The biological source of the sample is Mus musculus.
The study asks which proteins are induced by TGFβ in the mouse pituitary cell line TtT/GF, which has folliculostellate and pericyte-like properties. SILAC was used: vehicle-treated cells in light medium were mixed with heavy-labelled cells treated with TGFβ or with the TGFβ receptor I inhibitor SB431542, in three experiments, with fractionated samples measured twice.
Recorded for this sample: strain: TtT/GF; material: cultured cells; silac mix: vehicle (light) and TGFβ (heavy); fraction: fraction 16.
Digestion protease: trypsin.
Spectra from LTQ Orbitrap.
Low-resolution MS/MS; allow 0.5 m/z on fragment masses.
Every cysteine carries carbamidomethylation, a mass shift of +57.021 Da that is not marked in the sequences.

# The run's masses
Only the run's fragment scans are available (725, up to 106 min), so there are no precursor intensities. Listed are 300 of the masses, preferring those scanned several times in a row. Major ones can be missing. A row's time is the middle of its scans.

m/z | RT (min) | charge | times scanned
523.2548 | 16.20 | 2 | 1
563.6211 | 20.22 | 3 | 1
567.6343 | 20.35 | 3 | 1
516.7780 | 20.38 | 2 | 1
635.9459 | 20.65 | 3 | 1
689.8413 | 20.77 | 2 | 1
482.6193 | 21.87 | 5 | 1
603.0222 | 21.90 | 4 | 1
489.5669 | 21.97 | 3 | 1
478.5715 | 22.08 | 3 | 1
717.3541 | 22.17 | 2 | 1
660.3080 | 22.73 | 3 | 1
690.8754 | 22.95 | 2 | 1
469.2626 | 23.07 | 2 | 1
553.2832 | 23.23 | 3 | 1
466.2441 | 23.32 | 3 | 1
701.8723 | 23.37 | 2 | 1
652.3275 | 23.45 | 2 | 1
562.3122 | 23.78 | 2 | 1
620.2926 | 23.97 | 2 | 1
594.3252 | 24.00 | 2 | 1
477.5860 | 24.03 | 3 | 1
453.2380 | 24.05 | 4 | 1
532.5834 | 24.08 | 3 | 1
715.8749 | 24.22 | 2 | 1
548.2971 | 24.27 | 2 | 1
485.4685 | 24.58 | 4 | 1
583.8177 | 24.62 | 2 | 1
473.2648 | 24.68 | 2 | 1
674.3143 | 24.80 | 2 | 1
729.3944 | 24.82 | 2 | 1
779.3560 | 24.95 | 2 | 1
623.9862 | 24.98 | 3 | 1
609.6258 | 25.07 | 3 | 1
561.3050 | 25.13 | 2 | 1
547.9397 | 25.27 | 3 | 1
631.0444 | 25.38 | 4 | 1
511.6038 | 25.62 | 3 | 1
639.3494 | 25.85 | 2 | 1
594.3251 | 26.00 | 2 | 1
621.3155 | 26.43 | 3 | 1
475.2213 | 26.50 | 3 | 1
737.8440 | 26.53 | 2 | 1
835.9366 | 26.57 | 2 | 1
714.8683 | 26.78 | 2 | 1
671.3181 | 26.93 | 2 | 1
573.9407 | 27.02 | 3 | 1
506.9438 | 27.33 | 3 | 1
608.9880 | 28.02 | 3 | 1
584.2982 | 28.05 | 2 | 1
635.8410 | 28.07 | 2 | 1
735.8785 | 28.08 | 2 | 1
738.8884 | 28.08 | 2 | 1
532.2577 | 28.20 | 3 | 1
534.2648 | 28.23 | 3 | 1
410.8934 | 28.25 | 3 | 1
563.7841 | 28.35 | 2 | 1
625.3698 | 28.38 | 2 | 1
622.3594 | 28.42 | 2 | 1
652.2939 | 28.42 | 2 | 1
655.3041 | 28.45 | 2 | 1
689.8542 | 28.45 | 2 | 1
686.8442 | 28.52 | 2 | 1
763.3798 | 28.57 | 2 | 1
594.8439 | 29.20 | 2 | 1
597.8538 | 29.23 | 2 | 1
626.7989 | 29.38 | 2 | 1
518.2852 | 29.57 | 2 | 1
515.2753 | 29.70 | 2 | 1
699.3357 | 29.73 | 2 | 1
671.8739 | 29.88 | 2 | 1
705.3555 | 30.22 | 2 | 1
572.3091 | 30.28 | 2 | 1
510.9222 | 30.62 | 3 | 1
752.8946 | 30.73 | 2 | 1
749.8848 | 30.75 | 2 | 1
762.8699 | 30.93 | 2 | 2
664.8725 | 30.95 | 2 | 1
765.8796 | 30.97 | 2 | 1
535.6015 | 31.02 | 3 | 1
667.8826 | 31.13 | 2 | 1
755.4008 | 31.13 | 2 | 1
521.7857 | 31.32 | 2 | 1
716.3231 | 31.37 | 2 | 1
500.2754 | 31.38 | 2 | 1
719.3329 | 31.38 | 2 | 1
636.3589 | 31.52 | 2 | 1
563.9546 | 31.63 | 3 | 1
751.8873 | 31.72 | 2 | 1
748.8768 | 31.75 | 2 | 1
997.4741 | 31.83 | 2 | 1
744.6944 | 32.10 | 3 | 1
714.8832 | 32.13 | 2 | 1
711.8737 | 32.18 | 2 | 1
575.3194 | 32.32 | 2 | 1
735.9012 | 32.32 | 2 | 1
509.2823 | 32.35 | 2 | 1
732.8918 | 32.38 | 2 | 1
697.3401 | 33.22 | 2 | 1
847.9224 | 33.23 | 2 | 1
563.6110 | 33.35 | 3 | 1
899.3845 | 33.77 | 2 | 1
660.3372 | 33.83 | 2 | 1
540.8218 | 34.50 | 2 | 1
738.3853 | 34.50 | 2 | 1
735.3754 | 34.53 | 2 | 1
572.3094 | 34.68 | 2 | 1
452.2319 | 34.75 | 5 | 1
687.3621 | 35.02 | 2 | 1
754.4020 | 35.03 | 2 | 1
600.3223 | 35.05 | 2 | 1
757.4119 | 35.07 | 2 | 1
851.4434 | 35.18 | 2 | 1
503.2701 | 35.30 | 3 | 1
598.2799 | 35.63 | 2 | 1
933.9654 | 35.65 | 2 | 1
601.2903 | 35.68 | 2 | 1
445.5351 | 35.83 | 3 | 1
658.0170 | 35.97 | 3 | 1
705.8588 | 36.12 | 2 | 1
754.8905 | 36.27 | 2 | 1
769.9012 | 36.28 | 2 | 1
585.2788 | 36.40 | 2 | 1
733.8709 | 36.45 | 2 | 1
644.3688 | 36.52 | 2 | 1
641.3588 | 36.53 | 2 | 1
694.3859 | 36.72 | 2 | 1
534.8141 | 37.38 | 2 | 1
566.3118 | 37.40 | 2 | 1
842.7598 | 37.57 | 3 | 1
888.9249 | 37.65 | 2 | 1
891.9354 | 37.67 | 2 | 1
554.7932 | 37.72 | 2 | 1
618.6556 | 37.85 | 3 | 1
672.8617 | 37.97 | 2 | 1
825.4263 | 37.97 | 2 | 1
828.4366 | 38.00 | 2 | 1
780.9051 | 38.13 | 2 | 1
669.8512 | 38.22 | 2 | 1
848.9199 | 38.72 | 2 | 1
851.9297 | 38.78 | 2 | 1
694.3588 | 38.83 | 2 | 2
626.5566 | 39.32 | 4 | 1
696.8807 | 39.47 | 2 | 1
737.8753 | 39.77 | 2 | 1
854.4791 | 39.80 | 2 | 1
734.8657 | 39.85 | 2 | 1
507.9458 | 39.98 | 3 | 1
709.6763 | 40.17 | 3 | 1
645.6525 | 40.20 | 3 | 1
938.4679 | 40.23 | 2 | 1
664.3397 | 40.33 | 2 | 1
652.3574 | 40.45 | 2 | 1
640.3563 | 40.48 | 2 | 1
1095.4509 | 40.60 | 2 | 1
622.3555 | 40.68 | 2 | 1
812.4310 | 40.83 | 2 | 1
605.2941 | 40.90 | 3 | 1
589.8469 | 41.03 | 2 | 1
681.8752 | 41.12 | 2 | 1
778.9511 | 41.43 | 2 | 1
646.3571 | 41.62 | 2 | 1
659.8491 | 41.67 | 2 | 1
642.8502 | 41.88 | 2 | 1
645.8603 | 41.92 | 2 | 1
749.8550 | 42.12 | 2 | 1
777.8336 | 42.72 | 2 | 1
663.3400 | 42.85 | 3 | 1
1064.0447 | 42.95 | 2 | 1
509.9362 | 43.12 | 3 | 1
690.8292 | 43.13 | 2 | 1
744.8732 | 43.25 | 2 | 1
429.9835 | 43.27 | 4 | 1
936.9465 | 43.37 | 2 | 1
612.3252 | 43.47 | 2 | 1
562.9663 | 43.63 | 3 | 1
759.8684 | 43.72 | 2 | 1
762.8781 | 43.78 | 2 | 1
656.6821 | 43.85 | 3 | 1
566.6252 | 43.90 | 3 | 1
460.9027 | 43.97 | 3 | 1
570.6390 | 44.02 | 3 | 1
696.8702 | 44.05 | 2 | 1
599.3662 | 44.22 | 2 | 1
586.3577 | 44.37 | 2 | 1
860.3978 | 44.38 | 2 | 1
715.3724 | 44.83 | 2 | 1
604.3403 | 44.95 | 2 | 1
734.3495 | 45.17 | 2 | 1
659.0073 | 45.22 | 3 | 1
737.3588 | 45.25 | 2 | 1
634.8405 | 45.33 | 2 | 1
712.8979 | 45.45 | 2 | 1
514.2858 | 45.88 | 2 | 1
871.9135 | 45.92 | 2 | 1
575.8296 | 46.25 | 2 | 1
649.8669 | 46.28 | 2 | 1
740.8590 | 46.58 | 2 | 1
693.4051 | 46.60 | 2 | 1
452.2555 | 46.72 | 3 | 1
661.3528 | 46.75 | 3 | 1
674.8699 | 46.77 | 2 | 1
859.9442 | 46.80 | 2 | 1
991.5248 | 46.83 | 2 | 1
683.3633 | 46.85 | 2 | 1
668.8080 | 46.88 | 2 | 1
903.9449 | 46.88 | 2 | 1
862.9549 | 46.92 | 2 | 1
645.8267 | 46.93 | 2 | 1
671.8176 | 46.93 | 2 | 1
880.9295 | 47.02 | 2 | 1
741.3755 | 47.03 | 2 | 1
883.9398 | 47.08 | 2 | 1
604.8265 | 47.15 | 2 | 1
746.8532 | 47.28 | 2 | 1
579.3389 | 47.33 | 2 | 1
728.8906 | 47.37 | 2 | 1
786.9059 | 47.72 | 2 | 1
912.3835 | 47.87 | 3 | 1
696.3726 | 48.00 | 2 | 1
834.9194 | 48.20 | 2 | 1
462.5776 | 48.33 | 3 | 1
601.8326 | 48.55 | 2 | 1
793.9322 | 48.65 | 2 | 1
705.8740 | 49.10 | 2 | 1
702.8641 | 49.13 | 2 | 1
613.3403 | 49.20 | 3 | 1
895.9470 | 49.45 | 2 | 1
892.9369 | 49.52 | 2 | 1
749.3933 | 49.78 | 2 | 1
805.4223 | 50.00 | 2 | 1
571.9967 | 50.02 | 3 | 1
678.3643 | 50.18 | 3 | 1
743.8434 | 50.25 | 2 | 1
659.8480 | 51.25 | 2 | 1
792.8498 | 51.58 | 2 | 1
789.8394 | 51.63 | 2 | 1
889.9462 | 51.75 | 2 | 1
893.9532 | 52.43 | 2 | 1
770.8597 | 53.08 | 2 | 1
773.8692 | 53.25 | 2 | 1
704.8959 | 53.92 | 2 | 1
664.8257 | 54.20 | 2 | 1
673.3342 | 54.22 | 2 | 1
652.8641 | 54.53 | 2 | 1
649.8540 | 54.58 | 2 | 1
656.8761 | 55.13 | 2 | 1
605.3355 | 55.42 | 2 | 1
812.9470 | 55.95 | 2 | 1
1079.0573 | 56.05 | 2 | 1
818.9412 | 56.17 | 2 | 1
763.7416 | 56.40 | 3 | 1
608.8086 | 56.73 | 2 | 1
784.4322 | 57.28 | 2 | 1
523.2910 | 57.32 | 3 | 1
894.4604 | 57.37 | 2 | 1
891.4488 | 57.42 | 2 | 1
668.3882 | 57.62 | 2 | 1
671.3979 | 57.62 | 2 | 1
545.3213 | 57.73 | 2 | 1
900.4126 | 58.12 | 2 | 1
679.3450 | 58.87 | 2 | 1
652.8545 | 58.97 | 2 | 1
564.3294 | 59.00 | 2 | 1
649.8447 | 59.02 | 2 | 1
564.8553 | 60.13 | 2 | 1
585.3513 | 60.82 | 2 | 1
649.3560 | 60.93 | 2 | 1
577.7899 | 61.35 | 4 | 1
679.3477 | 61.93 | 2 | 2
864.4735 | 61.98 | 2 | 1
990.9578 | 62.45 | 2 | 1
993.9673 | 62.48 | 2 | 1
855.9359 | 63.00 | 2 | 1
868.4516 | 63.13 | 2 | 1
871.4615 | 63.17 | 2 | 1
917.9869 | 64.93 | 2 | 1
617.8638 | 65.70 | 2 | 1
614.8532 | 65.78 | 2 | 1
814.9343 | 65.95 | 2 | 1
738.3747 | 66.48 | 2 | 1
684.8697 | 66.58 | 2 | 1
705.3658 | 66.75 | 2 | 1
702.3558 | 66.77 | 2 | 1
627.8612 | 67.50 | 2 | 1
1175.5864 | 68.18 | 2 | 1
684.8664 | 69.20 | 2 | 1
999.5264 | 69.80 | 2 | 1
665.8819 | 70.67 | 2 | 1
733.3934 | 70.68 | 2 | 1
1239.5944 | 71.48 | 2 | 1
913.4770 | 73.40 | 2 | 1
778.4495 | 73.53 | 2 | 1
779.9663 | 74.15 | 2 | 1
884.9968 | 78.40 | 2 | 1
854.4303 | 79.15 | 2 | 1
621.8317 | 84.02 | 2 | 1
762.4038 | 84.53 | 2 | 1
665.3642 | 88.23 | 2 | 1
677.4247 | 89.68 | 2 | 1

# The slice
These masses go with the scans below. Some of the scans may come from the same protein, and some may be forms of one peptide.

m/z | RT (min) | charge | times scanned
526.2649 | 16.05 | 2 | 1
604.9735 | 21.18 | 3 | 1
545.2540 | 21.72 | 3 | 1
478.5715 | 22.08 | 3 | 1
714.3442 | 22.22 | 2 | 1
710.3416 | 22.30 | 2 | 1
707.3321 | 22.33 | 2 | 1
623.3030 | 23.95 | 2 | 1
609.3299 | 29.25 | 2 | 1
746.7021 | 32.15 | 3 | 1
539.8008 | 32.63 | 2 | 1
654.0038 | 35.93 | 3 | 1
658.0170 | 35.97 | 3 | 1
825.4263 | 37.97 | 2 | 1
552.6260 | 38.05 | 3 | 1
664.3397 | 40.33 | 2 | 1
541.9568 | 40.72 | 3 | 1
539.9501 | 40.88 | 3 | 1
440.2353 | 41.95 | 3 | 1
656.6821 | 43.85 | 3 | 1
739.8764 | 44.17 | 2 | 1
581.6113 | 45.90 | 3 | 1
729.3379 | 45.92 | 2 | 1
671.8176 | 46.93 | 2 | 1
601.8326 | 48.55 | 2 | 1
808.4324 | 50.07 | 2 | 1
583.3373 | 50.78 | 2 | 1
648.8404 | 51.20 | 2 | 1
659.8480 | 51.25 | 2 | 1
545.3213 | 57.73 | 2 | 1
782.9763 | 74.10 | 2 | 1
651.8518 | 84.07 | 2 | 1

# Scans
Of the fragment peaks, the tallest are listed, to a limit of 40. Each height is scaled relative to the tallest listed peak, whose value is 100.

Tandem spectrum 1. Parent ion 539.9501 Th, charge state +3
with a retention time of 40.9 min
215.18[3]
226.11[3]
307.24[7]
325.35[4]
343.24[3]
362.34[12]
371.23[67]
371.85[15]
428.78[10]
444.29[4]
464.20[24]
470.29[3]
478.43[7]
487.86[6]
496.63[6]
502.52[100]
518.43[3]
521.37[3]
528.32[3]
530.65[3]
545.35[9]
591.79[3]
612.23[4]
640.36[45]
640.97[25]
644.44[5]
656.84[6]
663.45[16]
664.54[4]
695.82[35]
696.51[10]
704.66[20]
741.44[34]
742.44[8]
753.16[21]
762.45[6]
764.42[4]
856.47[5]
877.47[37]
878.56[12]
Labelled peaks: 307.24 y2, 362.34 y9+++ or y6-H2O++, 371.23 y6++, 428.78 y7++, 444.29 y3, 478.43 y8++, 487.86 b9++, 502.52 y13+++, 518.43 b5-NH3, 545.35 y4, 591.79 y10++, 640.36 y11++, 644.44 y5, 663.45 b6, 664.54 b6 13C, 704.66 y12++, 741.44 y6, 742.44 y6 13C, 753.16 y13++, 762.45 b7, 856.47 y7, 877.47 b8, 878.56 b8 13C
Possible identities:
  LPQPVQVDPVTHCK (prob. 0.99)

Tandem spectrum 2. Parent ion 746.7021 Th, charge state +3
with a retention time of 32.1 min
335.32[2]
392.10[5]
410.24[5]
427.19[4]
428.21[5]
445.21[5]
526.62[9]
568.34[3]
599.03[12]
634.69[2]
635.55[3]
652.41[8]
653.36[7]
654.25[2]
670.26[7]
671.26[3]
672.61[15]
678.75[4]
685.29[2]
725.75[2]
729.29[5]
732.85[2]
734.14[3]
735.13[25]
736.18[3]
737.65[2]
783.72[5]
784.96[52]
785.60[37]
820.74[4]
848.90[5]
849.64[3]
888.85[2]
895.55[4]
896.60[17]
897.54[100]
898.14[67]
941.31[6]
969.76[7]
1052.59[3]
Labelled peaks: 427.19 b5-H2O, 428.21 b5-NH3, 445.21 b5, 526.62 y12++, 599.03 b7 or y21+++, 670.26 b8, 671.26 b8 13C, 672.61 y15++, 784.96 y18++, 848.90 y20++, 895.55 b11, 897.54 y21++, 969.76 y23++, 1052.59 y12
Possible identities:
  GENGSPGAPGAPGHPGPPGPVGPSGK(+6.02) (prob. 0.90)

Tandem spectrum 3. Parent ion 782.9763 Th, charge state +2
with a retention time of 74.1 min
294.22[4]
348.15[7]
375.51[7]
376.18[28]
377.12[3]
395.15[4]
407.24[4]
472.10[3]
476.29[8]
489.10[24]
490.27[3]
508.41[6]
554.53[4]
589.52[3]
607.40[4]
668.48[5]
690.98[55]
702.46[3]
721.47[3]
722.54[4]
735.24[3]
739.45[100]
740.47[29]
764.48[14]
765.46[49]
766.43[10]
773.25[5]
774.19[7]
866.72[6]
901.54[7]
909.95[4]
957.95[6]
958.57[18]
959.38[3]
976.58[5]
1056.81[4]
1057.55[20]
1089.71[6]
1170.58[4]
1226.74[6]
Labelled peaks: 395.15 b4, 476.29 y4, 508.41 b5, 607.40 b6, 690.98 y13++, 702.46 y6, 901.54 y8, 958.57 y9, 959.38 y9 13C, 976.58 b10, 1057.55 y10, 1089.71 b11, 1170.58 y11, 1226.74 b12
Possible identities:
  ALPLIVGAQLIHADK(+6.02) (prob. 0.99)

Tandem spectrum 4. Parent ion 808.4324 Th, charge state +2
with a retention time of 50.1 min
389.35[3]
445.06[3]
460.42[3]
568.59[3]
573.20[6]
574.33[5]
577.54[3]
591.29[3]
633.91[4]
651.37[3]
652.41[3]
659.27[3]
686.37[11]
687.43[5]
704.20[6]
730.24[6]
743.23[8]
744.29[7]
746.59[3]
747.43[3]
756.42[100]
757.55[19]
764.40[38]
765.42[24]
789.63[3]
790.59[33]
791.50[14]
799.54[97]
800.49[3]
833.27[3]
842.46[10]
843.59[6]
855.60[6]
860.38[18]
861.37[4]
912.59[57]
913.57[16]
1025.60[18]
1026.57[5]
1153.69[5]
Labelled peaks: 389.35 y3, 460.42 y4, 573.20 b5-H2O, 577.54 y11++, 591.29 b5, 633.91 y12++, 659.27 y6, 686.37 b6-H2O, 704.20 b6, 743.23 b7-H2O, 756.42 y7, 757.55 y7 13C, 799.54 parent-H2O++, 842.46 b8-H2O, 843.59 b8-H2O 13C, 855.60 y8, 860.38 b8, 861.37 b8 13C, 912.59 y9, 913.57 y9 13C, 1025.60 y10, 1026.57 y10 13C, 1153.69 y11
Possible identities:
  EGYLQIGVPAQAAHR(+6.02) (prob. 0.99)

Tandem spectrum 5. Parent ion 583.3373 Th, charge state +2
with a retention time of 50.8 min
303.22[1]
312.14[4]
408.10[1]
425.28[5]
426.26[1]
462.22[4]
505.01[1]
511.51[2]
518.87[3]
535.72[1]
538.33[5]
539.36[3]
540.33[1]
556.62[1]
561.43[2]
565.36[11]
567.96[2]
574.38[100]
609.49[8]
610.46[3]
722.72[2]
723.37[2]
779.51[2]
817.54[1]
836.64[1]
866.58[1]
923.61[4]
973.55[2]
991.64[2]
Labelled peaks: 312.14 y2, 425.28 y3, 462.22 y9++, 518.87 y10++, 538.33 y4, 574.38 parent-H2O++, 609.49 y5, 723.37 b8-H2O, 779.51 y7, 923.61 y9, 973.55 b10-H2O, 991.64 b10
Possible identities:
  ELGSGLALIHR (prob. 0.99)

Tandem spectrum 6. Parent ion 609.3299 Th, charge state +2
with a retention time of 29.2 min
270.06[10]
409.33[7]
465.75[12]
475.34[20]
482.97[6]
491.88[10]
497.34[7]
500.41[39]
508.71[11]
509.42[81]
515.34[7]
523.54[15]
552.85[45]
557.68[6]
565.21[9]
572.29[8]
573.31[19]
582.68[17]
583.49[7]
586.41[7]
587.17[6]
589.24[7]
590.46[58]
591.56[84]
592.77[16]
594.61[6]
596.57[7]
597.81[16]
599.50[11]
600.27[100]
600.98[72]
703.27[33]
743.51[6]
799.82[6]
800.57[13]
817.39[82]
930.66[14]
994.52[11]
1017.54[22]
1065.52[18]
Labelled peaks: 270.06 b3-H2O, 409.33 y7++, 465.75 y8++, 475.34 y4, 497.34 b5-H2O, 509.42 y9++, 515.34 b5, 552.85 y10++, 572.29 y5-H2O, 573.31 y5-NH3, 590.46 y5, 600.27 parent-H2O++, 703.27 y6, 743.51 b7, 817.39 y7, 930.66 y8, 994.52 b9, 1017.54 y9, 1065.52 b10
Possible identities:
  LSSLNLDNHAK(+6.02) (prob. 0.99)

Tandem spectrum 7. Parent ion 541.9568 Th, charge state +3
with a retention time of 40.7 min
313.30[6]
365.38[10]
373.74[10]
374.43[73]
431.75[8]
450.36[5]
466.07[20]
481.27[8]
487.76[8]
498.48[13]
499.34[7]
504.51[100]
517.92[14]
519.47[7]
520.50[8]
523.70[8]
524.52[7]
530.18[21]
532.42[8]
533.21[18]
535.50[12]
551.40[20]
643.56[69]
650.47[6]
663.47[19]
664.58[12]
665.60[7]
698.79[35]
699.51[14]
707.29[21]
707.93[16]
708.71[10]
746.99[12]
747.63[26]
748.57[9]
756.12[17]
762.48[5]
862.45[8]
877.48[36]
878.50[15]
Relative to scan 1, this peptide measures about 6.02 Da heavier. The peaks in common include scan 1's b6, b7, b8 and b9++. Moved by the same mass: scan 1's y2 to 313.30, y3 to 450.36, y4 to 551.40, y5 to 650.47, y6 to 747.63.
Labelled peaks: 313.30 y2, 374.43 y6++, 431.75 y7++, 450.36 y3, 481.27 y8++, 487.76 b9++, 504.51 y13+++, 535.50 b5, 551.40 y4, 643.56 y11++, 650.47 y5, 663.47 b6, 747.63 y6, 748.57 y6 13C, 756.12 y13++, 762.48 b7, 862.45 y7, 877.48 b8, 878.50 b8 13C
Possible identities:
  LPQPVQVDPVTHCK(+6.02) (prob. 0.99)

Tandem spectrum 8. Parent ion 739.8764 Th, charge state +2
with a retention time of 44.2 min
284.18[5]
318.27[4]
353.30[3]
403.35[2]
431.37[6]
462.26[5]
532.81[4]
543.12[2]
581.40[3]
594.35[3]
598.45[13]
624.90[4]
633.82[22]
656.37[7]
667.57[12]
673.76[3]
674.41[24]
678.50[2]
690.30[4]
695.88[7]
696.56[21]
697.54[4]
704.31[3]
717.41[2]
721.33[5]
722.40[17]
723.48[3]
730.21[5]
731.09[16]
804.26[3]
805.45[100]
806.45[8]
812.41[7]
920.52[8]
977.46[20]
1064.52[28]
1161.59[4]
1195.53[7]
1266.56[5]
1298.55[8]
Labelled peaks: 284.18 b3, 318.27 y2, 403.35 y6++, 431.37 y3, 532.81 y9++, 594.35 y4, 598.45 y10++, 633.82 y11++, 656.37 b7-H2O, 674.41 b7, 731.09 parent-H2O++, 805.45 y6, 806.45 y6 13C, 920.52 y7, 977.46 y8, 1064.52 y9, 1161.59 b11, 1195.53 y10, 1266.56 y11, 1298.55 b12
Possible identities:
  VLAMSGDPNYLHR(+6.02) (prob. 0.99)

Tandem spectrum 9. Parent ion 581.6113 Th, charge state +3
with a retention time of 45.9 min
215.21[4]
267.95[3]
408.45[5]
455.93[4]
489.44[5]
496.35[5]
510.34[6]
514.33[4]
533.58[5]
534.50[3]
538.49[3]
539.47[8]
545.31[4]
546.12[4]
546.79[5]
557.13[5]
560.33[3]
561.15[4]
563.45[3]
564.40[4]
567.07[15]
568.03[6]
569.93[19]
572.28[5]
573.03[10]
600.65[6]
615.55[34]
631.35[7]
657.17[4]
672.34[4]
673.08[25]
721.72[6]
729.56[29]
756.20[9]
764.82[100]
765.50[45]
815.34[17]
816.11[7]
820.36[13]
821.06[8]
Labelled peaks: 215.21 b2, 496.35 b5-H2O, 514.33 b5, 615.55 y10++, 631.35 y5, 673.08 y11++, 729.56 y12++, 756.20 y13-H2O++ or y13-NH3++, 764.82 y13++, 815.34 y7 or y14++
Possible identities:
  LTALDYHNPSGFNCK(+6.02) (prob. 0.99)

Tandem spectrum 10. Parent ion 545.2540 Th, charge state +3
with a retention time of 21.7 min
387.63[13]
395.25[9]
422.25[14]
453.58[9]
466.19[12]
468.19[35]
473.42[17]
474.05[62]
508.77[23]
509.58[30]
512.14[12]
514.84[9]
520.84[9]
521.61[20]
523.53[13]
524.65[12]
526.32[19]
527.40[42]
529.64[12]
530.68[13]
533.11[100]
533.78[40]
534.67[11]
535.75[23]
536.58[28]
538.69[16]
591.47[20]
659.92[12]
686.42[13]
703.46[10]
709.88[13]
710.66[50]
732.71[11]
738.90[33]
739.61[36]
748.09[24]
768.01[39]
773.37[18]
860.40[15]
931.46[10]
Labelled peaks: 387.63 b7++ or y6++, 395.25 y3, 474.05 y12+++, 526.32 y4, 591.47 y10++, 659.92 y11++, 686.42 y5, 703.46 b6, 710.66 y12++, 768.01 y13++, 773.37 y6, 860.40 y7, 931.46 y8
Possible identities:
  VDTHIHASSCMNQK(+6.02) (prob. 0.99)

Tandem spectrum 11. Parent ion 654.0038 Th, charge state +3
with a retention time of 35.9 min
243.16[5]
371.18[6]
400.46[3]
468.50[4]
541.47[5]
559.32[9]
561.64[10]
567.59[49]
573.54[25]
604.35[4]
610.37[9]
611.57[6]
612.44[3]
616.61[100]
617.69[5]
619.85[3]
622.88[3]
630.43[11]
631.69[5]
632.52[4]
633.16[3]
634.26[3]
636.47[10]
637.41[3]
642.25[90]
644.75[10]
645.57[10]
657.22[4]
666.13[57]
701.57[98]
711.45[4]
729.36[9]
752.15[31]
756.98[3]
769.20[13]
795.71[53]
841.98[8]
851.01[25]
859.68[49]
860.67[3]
Labelled peaks: 243.16 b2, 371.18 b3, 400.46 y3, 559.32 b5, 561.64 b11++, 567.59 y9++ or y15-H2O+++, 573.54 y15+++, 616.61 y10++ or y16+++, 630.43 b6 or b12++, 666.13 y11++, 701.57 y12++ or y5, 711.45 b7-H2O, 729.36 b7, 752.15 y13++, 795.71 y14++, 859.68 y15++
Possible identities:
  LEQSTAVPAQPHWDKPR (prob. 0.99)

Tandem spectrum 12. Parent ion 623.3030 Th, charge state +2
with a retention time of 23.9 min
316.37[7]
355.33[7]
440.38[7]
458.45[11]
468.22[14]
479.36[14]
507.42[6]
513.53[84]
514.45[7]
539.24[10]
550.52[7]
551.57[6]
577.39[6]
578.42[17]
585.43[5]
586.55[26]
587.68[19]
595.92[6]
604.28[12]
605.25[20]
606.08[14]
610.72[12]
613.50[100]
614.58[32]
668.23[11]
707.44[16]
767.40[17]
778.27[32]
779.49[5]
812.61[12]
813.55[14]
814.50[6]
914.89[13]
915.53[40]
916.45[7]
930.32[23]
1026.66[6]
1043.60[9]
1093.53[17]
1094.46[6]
Labelled peaks: 316.37 y2, 440.38 a4, 458.45 y7++, 468.22 b4, 479.36 y3, 513.53 y8-H2O++, 539.24 b5, 578.42 y4, 668.23 b6, 707.44 y5, 767.40 b7, 778.27 y6, 915.53 y7, 916.45 y7 13C, 930.32 b8, 1026.66 y8-NH3, 1043.60 y8, 1093.53 b9, 1094.46 b9 13C
Possible identities:
  AMQHAEVYYK(+6.02) (prob. 0.99)

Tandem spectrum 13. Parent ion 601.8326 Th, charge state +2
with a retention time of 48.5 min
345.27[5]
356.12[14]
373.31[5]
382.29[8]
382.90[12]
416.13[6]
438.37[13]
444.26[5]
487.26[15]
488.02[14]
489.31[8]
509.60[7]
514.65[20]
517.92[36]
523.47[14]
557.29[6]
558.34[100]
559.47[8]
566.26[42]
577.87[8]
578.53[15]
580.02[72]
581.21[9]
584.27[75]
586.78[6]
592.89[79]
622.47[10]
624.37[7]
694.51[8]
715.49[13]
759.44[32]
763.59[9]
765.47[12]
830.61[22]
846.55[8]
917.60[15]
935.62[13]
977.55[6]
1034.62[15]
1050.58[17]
Labelled peaks: 345.27 a4, 373.31 b4, 438.37 y4, 444.26 b5, 489.31 y9++, 517.92 y10++, 557.29 y11-H2O++, 566.26 y11++, 592.89 parent-H2O++, 622.47 y6, 694.51 b7, 759.44 y7, 765.47 b8, 830.61 y8, 917.60 b10-H2O, 935.62 b10, 977.55 y9, 1034.62 y10, 1050.58 b11
Possible identities:
  APGFAHLAGLDK(+6.02) (prob. 0.99)

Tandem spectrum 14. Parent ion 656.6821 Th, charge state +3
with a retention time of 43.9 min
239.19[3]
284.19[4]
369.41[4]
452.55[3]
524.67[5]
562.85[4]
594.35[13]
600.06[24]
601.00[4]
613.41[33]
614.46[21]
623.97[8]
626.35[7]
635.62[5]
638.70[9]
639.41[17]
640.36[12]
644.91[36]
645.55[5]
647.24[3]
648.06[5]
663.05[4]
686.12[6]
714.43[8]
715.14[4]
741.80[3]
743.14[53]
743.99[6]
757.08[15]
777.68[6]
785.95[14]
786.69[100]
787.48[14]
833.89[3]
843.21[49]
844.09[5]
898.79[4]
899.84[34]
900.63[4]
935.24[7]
Labelled peaks: 284.19 b3, 594.35 y19-H2O+++ or y19-NH3+++, 600.06 y19+++ or b20-H2O+++, 743.14 y16++, 786.69 y17++, 843.21 y18++, 899.84 y19++, 935.24 y20++
Possible identities:
  VALLSGGGSGHEPAHAGFIGK(+6.02) (prob. 0.90)

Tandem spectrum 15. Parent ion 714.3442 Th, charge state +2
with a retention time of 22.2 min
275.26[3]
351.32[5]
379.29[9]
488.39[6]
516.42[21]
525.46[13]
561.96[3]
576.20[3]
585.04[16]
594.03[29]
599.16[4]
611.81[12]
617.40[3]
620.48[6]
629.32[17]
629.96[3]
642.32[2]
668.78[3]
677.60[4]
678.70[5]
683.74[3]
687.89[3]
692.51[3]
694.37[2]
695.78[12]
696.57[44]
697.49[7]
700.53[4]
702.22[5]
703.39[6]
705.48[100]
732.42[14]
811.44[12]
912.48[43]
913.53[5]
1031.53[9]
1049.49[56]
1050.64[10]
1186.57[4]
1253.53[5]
Labelled peaks: 351.32 a4, 379.29 b4, 488.39 a5, 516.42 b5, 525.46 y8++, 585.04 y9-H2O++, 594.03 y9++, 617.40 b6, 620.48 y10-H2O++, 629.32 y10++, 696.57 y5, 697.49 y5 13C, 705.48 parent-H2O++, 732.42 b7, 811.44 y6, 912.48 y7, 913.53 y7 13C, 1031.53 y8-H2O, 1049.49 y8, 1050.64 y8 13C, 1186.57 y9, 1253.53 b11
Possible identities:
  AVAHHTDCTFIR (prob. 0.99)

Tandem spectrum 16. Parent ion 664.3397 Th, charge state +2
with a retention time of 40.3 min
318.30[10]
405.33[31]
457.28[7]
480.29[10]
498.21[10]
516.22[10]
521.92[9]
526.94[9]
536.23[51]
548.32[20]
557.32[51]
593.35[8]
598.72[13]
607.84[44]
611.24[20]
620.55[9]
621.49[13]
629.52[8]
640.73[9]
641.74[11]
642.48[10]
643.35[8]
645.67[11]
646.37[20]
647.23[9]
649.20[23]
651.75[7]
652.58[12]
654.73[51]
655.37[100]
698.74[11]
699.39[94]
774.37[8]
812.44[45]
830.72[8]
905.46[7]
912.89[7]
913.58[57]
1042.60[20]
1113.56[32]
Labelled peaks: 318.30 y2, 405.33 y3, 457.28 y7++, 498.21 b5-H2O, 516.22 b5, 521.92 y8++, 536.23 y4, 548.32 y9-H2O++, 557.32 y9++, 607.84 y10++, 629.52 b6, 655.37 parent-H2O++, 699.39 y5, 774.37 b7-H2O, 812.44 y6, 905.46 b8-H2O, 913.58 y7, 1042.60 y8, 1113.56 y9
Possible identities:
  ITAETLYMSHR(+6.02) (prob. 0.99)

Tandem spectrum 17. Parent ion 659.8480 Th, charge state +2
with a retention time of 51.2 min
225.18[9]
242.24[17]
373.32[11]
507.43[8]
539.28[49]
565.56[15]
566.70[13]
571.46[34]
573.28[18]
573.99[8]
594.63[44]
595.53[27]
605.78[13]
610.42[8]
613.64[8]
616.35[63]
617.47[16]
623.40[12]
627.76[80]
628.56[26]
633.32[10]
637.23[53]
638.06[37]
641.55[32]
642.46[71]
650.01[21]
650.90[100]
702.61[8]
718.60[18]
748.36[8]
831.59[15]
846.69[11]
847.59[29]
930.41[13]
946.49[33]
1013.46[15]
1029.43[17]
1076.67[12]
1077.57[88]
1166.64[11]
Labelled peaks: 225.18 b2-NH3, 242.24 b2, 373.32 b3, 539.28 y9++, 571.46 y5, 650.90 parent-H2O++, 718.60 y6, 748.36 b6, 847.59 y7, 946.49 y8, 1029.43 b9, 1077.57 y9, 1166.64 b10
Possible identities:
  LQMVEM(+15.99)PLAHK(+6.02) (prob. 0.85)
  LQM(+15.99)VEMPLAHK(+6.02) (prob. 0.10)
The fragments leave the site open.

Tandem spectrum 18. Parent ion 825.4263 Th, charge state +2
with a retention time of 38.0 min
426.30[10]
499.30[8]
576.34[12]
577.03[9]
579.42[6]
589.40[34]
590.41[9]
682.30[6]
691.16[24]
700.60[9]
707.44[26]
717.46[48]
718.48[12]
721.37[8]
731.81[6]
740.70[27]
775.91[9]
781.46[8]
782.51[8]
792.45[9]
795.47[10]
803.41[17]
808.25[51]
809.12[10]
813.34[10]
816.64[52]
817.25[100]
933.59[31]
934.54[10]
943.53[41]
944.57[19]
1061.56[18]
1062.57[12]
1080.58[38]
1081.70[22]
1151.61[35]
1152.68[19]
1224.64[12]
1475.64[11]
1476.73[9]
Labelled peaks: 426.30 y3, 499.30 b5, 576.34 y9++, 589.40 y4, 590.41 y4 13C, 691.16 y11++, 707.44 b7, 717.46 y5, 718.48 y5 13C, 740.70 y12++, 775.91 y13++, 792.45 a8, 803.41 b8-NH3, 813.34 y6-NH3, 816.64 parent-H2O++, 817.25 parent-NH3++, 933.59 b9, 934.54 b9 13C, 943.53 y7, 944.57 y7 13C, 1061.56 b10, 1062.57 b10 13C, 1080.58 y8, 1081.70 y8 13C, 1151.61 y9, 1152.68 y9 13C, 1224.64 b11, 1475.64 b13, 1476.73 b13 13C
Possible identities:
  VAVNDAHLLQYNHR (prob. 0.99)

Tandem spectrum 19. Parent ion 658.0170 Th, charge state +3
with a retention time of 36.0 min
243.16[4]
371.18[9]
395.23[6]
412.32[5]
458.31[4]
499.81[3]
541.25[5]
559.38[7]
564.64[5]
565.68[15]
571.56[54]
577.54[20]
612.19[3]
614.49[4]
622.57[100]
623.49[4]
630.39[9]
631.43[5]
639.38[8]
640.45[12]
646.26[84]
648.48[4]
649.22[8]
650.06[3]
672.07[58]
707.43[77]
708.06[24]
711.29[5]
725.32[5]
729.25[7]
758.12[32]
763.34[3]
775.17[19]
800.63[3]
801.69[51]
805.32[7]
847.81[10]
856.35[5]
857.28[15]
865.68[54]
Against scan 11, this peptide measures about 12.04 Da heavier. Shared peaks include scan 11's b2, b3, b5 and b7. Shifted by that mass, divided by the ion's charge: scan 11's y3 to 412.32, y11++ to 672.07, y13++ to 758.12, y14++ to 801.69, y15++ to 865.68.
Labelled peaks: 243.16 b2, 371.18 b3, 395.23 y3-NH3, 412.32 y3, 458.31 b4, 541.25 b5-H2O, 559.38 b5, 565.68 b15+++ or y9-NH3++, 577.54 y15+++, 622.57 y10++, 630.39 b6 or b12++, 672.07 y11++, 707.43 y12++, 711.29 b7-H2O, 729.25 b7, 758.12 y13++, 801.69 y14++, 847.81 b15++, 865.68 y15++
Possible identities:
  LEQSTAVPAQPHWDK(+6.02)PR(+6.02) (prob. 0.99)

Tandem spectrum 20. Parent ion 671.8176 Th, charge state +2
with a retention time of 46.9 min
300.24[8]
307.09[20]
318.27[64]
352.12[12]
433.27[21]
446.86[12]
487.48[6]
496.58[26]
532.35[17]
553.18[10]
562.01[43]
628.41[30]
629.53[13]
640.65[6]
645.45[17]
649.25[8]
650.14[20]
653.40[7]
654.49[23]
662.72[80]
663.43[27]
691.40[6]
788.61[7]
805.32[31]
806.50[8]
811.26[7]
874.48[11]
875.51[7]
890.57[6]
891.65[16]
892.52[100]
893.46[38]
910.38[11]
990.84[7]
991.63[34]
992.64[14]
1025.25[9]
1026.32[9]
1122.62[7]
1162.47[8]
Labelled peaks: 300.24 y2-H2O, 318.27 y2, 352.12 b3, 433.27 y3 or b4-H2O, 446.86 y7++, 487.48 y8-H2O++, 496.58 y8++, 532.35 y4, 562.01 y9++, 628.41 y5-NH3, 629.53 y5-NH3 13C, 645.45 y5, 662.72 parent-H2O++, 805.32 y6, 806.50 y6 13C, 811.26 b7, 874.48 y7-H2O, 892.52 y7, 893.46 y7 13C, 910.38 b8, 991.63 y8, 992.64 y8 13C, 1122.62 y9, 1162.47 b10
Possible identities:
  GYMVSCLVDHR(+6.02) (prob. 0.99)

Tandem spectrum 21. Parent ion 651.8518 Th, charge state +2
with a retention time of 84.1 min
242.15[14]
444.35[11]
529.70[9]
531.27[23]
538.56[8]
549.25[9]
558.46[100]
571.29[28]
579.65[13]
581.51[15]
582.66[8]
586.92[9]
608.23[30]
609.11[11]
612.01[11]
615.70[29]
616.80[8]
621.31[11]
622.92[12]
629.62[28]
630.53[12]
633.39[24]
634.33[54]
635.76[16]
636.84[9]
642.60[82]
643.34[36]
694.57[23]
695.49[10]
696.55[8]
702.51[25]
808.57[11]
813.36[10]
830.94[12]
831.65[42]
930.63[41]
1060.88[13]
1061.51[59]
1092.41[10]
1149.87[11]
Against scan 17, this peptide measures about 15.99 Da lighter. Shared peaks include scan 17's b2 and y5. Moved by the same mass, divided by the ion's charge: scan 17's y6 to 702.51, y7 to 831.65, y8 to 930.63, y9 to 1061.51, y9++ to 531.27.
Labelled peaks: 242.15 b2, 444.35 a4, 531.27 y9++, 571.29 y5, 642.60 parent-H2O++, 702.51 y6, 831.65 y7, 930.63 y8, 1061.51 y9
Possible identities:
  LQMVEMPLAHK(+6.02) (prob. 0.99)

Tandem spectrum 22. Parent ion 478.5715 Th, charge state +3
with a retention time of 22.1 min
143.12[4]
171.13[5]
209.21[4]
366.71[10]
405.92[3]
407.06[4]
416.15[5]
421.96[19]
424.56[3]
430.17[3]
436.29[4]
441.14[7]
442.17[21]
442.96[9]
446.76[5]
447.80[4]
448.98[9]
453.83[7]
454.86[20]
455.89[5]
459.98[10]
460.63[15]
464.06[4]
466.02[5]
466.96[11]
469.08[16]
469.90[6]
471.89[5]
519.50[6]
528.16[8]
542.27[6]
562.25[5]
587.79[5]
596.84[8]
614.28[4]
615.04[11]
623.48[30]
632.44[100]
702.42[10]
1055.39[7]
Compared with scan 15, this peptide measures about 6.02 Da heavier. Shifted by that mass, divided by the ion's charge: scan 15's y5 to 702.42, y8 to 1055.39, y8++ to 528.16, y9++ to 596.84, y10++ to 632.44.
Labelled peaks: 143.12 a2, 171.13 b2, 366.71 b7++, 421.96 y10+++, 441.14 y3, 446.76 b8++, 448.98 y11-H2O+++, 454.86 y11+++, 459.98 y7++, 528.16 y8++, 542.27 y4, 587.79 y9-H2O++, 596.84 y9++, 623.48 y10-H2O++, 632.44 y10++, 702.42 y5, 1055.39 y8
Possible identities:
  AVAHHTDCTFIR(+6.02) (prob. 0.99)

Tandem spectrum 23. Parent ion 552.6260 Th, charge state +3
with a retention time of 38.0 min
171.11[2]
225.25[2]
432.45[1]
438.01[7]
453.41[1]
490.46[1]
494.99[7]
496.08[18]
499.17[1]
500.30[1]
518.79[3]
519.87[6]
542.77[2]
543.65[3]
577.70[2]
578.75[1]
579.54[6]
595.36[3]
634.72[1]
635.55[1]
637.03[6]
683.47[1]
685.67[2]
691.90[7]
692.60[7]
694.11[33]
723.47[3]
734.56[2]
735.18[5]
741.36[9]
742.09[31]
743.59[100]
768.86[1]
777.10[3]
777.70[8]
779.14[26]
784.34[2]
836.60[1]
Relative to scan 18, the neutral mass is about 6.02 Da heavier. Moved by the same mass, divided by the ion's charge: scan 18's y4 to 595.36, y5 to 723.47, y9++ to 579.54, y11++ to 694.11, y12++ to 743.59.
Labelled peaks: 171.11 b2, 496.08 y12+++, 519.87 y13+++, 579.54 y9++, 595.36 y4, 637.03 y10++, 694.11 y11++, 723.47 y5, 743.59 y12++, 779.14 y13++
Possible identities:
  VAVNDAHLLQYNHR(+6.02) (prob. 0.99)

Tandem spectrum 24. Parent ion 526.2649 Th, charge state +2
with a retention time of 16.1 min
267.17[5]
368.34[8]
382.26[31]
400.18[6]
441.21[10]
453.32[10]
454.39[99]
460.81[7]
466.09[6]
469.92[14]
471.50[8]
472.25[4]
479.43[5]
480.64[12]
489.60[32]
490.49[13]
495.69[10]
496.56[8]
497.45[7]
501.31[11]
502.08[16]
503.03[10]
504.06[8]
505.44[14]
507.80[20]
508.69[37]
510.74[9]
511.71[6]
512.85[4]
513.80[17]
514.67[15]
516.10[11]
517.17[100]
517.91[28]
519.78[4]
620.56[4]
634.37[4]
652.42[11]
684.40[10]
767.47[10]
Labelled peaks: 368.34 y3, 382.26 b4-H2O, 400.18 b4, 469.92 y8++, 505.44 y4, 517.17 parent-H2O++, 634.37 y5-H2O, 652.42 y5, 684.40 b6, 767.47 y6
Possible identities:
  LGNDFHTNK(+6.02) (prob. 0.99)

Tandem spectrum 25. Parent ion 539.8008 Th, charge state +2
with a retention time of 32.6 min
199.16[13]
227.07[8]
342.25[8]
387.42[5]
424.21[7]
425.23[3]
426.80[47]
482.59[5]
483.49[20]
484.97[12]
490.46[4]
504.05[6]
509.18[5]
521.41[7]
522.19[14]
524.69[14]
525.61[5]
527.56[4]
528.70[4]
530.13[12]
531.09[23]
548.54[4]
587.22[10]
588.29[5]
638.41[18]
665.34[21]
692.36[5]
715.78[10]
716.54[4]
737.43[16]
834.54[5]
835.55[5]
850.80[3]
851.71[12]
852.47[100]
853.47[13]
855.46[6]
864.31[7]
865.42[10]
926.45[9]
Labelled peaks: 199.16 a2, 227.07 b2, 342.25 b3, 426.80 y7++, 483.49 y8++, 531.09 parent-H2O++, 638.41 y5, 692.36 b6, 737.43 y6, 834.54 y7-H2O, 852.47 y7, 853.47 y7 13C, 855.46 b7, 926.45 b8
Possible identities:
  LIDVNHYAK(+6.02) (prob. 0.99)

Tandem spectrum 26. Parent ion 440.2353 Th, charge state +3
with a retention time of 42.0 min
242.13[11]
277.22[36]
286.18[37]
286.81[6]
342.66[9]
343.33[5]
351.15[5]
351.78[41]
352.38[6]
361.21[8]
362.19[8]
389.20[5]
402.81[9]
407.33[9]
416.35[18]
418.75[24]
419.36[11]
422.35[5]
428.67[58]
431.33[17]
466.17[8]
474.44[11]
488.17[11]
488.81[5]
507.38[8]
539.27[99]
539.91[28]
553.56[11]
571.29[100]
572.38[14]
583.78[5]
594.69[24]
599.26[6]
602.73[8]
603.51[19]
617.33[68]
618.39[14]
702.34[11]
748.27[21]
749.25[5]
The same neutral mass as scan 17, at another charge, but 9 min earlier. A modification may sit on another residue here, which would move the fragments between the two sites. Shared peaks include that scan's b2, b6, y5 and y9++.
Labelled peaks: 242.13 b2, 286.18 y5++, 351.78 y6++, 361.21 y3, 389.20 b3, 402.81 y10+++, 407.33 y7-H2O++, 416.35 y7++, 466.17 y8++, 488.17 b4, 539.27 y9++, 571.29 y5, 572.38 y5 13C, 583.78 b10++, 599.26 b5-H2O, 603.51 y10++, 617.33 b5, 618.39 b5 13C, 702.34 y6, 748.27 b6, 749.25 b6 13C
Possible identities:
  LQM(+15.99)VEMPLAHK(+6.02) (prob. 0.99)

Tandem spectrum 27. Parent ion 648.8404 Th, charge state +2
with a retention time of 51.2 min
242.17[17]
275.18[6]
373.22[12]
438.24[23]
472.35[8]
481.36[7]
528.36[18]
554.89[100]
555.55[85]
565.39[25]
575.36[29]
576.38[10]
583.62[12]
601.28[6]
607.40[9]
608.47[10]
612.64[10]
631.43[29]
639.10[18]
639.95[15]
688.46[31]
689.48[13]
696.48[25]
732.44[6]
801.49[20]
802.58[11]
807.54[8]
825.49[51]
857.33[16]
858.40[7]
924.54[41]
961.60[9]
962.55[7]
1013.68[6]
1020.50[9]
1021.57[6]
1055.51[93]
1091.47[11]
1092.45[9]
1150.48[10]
Compared with scan 21, the neutral mass is about 6.02 Da lighter. The peaks in common include that scan's b2. Moved by the same mass: scan 21's y5 to 565.39, y6 to 696.48, y7 to 825.49, y8 to 924.54, y9 to 1055.51.
Labelled peaks: 242.17 b2, 373.22 b3, 472.35 b4, 528.36 y9++, 565.39 y5, 601.28 b5, 696.48 y6, 732.44 b6, 807.54 y7-H2O, 825.49 y7, 924.54 y8, 1013.68 b9, 1055.51 y9, 1150.48 b10
Possible identities:
  LQMVEMPLAHK (prob. 0.99)

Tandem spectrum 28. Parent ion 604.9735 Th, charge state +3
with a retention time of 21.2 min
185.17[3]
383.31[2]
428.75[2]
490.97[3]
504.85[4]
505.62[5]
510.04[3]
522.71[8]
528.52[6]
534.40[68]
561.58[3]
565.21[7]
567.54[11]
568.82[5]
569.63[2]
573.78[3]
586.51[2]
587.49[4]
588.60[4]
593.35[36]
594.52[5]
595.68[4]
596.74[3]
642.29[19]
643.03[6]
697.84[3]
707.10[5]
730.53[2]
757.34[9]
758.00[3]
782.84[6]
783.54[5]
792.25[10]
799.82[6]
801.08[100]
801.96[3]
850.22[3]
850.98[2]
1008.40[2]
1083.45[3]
Labelled peaks: 185.17 a2, 510.04 y8++, 534.40 y13+++, 567.54 y14+++, 573.78 y9++, 593.35 y5, 594.52 y5 13C, 642.29 y10++, 730.53 y6, 757.34 y12++ or b13-H2O++, 792.25 y13-H2O++ or y13-NH3++, 801.08 y13++, 1083.45 b9
Possible identities:
  LVSTEHQCQHPLTTR(+6.02) (prob. 0.99)

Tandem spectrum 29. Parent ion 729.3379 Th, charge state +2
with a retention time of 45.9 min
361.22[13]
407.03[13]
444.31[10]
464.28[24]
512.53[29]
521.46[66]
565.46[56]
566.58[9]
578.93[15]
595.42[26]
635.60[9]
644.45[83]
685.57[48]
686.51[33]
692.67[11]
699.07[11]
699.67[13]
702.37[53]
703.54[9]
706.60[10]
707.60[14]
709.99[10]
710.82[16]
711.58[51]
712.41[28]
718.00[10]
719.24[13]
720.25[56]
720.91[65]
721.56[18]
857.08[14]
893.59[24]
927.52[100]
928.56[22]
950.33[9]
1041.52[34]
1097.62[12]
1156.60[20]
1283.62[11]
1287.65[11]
Labelled peaks: 361.22 y2, 464.28 y7++, 521.46 y8++, 565.46 y4, 566.58 y4 13C, 578.93 y9++, 644.45 y10++, 702.37 y5, 703.54 y5 13C, 720.25 parent-H2O++, 893.59 b8, 927.52 y7, 928.56 y7 13C, 950.33 b9, 1041.52 y8, 1097.62 b10, 1156.60 y9, 1283.62 b11, 1287.65 y10
Possible identities:
  AVMDNPQHGFWR (prob. 0.99)

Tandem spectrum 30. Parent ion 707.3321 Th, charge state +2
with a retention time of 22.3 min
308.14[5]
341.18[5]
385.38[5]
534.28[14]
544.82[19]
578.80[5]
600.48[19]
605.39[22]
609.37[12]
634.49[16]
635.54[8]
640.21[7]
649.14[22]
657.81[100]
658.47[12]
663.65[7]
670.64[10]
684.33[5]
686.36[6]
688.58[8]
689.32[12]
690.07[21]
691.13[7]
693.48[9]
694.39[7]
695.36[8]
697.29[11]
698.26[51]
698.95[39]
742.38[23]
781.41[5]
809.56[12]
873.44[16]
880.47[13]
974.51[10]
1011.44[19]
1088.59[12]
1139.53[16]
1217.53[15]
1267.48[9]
Labelled peaks: 308.14 b3-H2O, 385.38 y3-H2O, 534.28 y4, 544.82 y9++, 600.48 y10-H2O++, 605.39 y5, 609.37 y10++, 634.49 b11++, 657.81 y11++, 698.26 parent-H2O++, 742.38 y6, 781.41 a7, 873.44 y7, 880.47 b8, 974.51 y8, 1011.44 b9, 1088.59 y9, 1139.53 b10, 1217.53 y10, 1267.48 b11
Possible identities:
  VPENTMHAMQQK (prob. 0.99)

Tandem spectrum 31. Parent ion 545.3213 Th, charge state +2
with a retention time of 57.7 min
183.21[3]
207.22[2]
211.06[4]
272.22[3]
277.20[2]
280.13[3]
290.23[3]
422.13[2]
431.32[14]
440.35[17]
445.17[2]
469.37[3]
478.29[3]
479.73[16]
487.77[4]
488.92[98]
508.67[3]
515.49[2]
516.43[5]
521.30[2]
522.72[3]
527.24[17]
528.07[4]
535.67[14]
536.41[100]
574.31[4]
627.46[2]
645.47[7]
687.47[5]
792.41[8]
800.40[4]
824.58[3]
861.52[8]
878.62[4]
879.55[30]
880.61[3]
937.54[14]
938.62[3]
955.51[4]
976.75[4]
Labelled peaks: 183.21 a2, 211.06 b2, 272.22 y2-H2O, 280.13 b3-H2O, 290.23 y2, 431.32 y7-H2O++, 440.35 y7++, 445.17 b4, 479.73 y8-H2O++, 488.92 y8++, 516.43 y4, 536.41 parent-H2O++, 574.31 b5, 627.46 y5-H2O, 645.47 y5, 687.47 b6, 792.41 y6, 800.40 b7, 861.52 y7-H2O, 879.55 y7, 880.61 y7 13C, 937.54 b8, 938.62 b8 13C, 976.75 y8
Possible identities:
  LPSFELLHK(+6.02) (prob. 0.99)

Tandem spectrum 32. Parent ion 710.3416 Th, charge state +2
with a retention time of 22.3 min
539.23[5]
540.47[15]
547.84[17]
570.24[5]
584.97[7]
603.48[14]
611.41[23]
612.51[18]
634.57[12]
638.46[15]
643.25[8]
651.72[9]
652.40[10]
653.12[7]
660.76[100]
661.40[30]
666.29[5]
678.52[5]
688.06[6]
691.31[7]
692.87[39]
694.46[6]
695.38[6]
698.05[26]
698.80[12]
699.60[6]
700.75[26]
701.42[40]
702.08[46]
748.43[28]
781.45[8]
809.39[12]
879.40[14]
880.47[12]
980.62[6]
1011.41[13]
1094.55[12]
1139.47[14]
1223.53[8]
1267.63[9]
Compared with scan 30, this peptide measures about 6.02 Da heavier. The peaks in common include scan 30's b8, b9, b10 and b11. Shifted by that mass: that scan's y4 to 540.47, y5 to 611.41, y6 to 748.43, y7 to 879.40, y8 to 980.62.
Labelled peaks: 540.47 y4, 547.84 y9++, 570.24 b10++, 603.48 y10-H2O++, 611.41 y5, 660.76 y11++, 701.42 parent-H2O++, 748.43 y6, 781.45 a7, 809.39 b7, 879.40 y7, 880.47 b8, 980.62 y8, 1011.41 b9, 1094.55 y9, 1139.47 b10, 1223.53 y10, 1267.63 b11
Possible identities:
  VPENTMHAMQQK(+6.02) (prob. 0.99)

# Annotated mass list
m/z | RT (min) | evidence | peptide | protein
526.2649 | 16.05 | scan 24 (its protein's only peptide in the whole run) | LGNDFHTNK(+6.02) | Rps17 (rests on one peptide)
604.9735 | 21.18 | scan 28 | LVSTEHQCQHPLTTR(+6.02) | Ltbp3
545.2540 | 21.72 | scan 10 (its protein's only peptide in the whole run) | VDTHIHASSCMNQK(+6.02) | Ampd2 (rests on one peptide)
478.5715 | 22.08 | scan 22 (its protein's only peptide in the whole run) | AVAHHTDCTFIR(+6.02) | Psmc5 (rests on one peptide)
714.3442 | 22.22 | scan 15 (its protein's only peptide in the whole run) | AVAHHTDCTFIR | Psmc5 (rests on one peptide)
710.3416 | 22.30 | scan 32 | VPENTMHAMQQK(+6.02) | Actn1
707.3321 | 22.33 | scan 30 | VPENTMHAMQQK | Actn1
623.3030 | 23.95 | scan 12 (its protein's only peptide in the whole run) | AMQHAEVYYK(+6.02) | Pbdc1 (rests on one peptide)
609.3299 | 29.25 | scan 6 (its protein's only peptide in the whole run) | LSSLNLDNHAK(+6.02) | Mrps35 (rests on one peptide)
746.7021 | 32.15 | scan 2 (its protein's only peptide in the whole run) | GENGSPGAPGAPGHPGPPGPVGPSGK(+6.02) | Col3a1 (rests on one peptide)
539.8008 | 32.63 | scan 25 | LIDVNHYAK(+6.02) | Sptan1
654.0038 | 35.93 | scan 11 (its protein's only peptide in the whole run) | LEQSTAVPAQPHWDKPR | Pitrm1 (rests on one peptide)
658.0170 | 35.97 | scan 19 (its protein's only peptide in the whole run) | LEQSTAVPAQPHWDK(+6.02)PR(+6.02) | Pitrm1 (rests on one peptide)
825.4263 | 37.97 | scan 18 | VAVNDAHLLQYNHR | Lgals3
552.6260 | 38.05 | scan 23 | VAVNDAHLLQYNHR(+6.02) | Lgals3
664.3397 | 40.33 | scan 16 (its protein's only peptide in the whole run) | ITAETLYMSHR(+6.02) | Esyt1 (rests on one peptide)
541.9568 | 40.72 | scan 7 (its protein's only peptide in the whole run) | LPQPVQVDPVTHCK(+6.02) | Itgb1 (rests on one peptide)
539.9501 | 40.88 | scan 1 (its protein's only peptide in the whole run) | LPQPVQVDPVTHCK | Itgb1 (rests on one peptide)
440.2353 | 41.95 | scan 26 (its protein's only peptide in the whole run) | LQM(+15.99)VEMPLAHK(+6.02) | Serpinh1 (rests on one peptide)
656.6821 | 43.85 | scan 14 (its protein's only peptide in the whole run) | VALLSGGGSGHEPAHAGFIGK(+6.02) | Tkfc (rests on one peptide)
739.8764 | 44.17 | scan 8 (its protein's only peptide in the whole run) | VLAMSGDPNYLHR(+6.02) | Ppp2r1a (rests on one peptide)
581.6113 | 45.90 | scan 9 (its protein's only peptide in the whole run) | LTALDYHNPSGFNCK(+6.02) | RTRAF (rests on one peptide)
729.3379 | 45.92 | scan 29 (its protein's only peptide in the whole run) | AVMDNPQHGFWR | Tor2a (rests on one peptide)
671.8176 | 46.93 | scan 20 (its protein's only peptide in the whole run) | GYMVSCLVDHR(+6.02) | Glg1 (rests on one peptide)
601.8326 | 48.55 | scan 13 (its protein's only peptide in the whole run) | APGFAHLAGLDK(+6.02) | Ndufs2 (rests on one peptide)
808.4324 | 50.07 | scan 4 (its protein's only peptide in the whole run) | EGYLQIGVPAQAAHR(+6.02) | Ces1 (rests on one peptide)
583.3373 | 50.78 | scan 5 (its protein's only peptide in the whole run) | ELGSGLALIHR | Erbb2 (rests on one peptide)
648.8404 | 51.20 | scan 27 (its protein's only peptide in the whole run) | LQMVEMPLAHK | Serpinh1 (rests on one peptide)
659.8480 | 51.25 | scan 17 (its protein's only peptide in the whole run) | LQMVEM(+15.99)PLAHK(+6.02) (site uncertain) | Serpinh1 (rests on one peptide)
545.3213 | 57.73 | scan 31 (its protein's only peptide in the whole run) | LPSFELLHK(+6.02) | Ddb1 (rests on one peptide)
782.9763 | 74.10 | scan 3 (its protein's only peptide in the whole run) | ALPLIVGAQLIHADK(+6.02) | Hp1bp3 (rests on one peptide)
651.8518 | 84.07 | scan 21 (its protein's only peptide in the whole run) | LQMVEMPLAHK(+6.02) | Serpinh1 (rests on one peptide)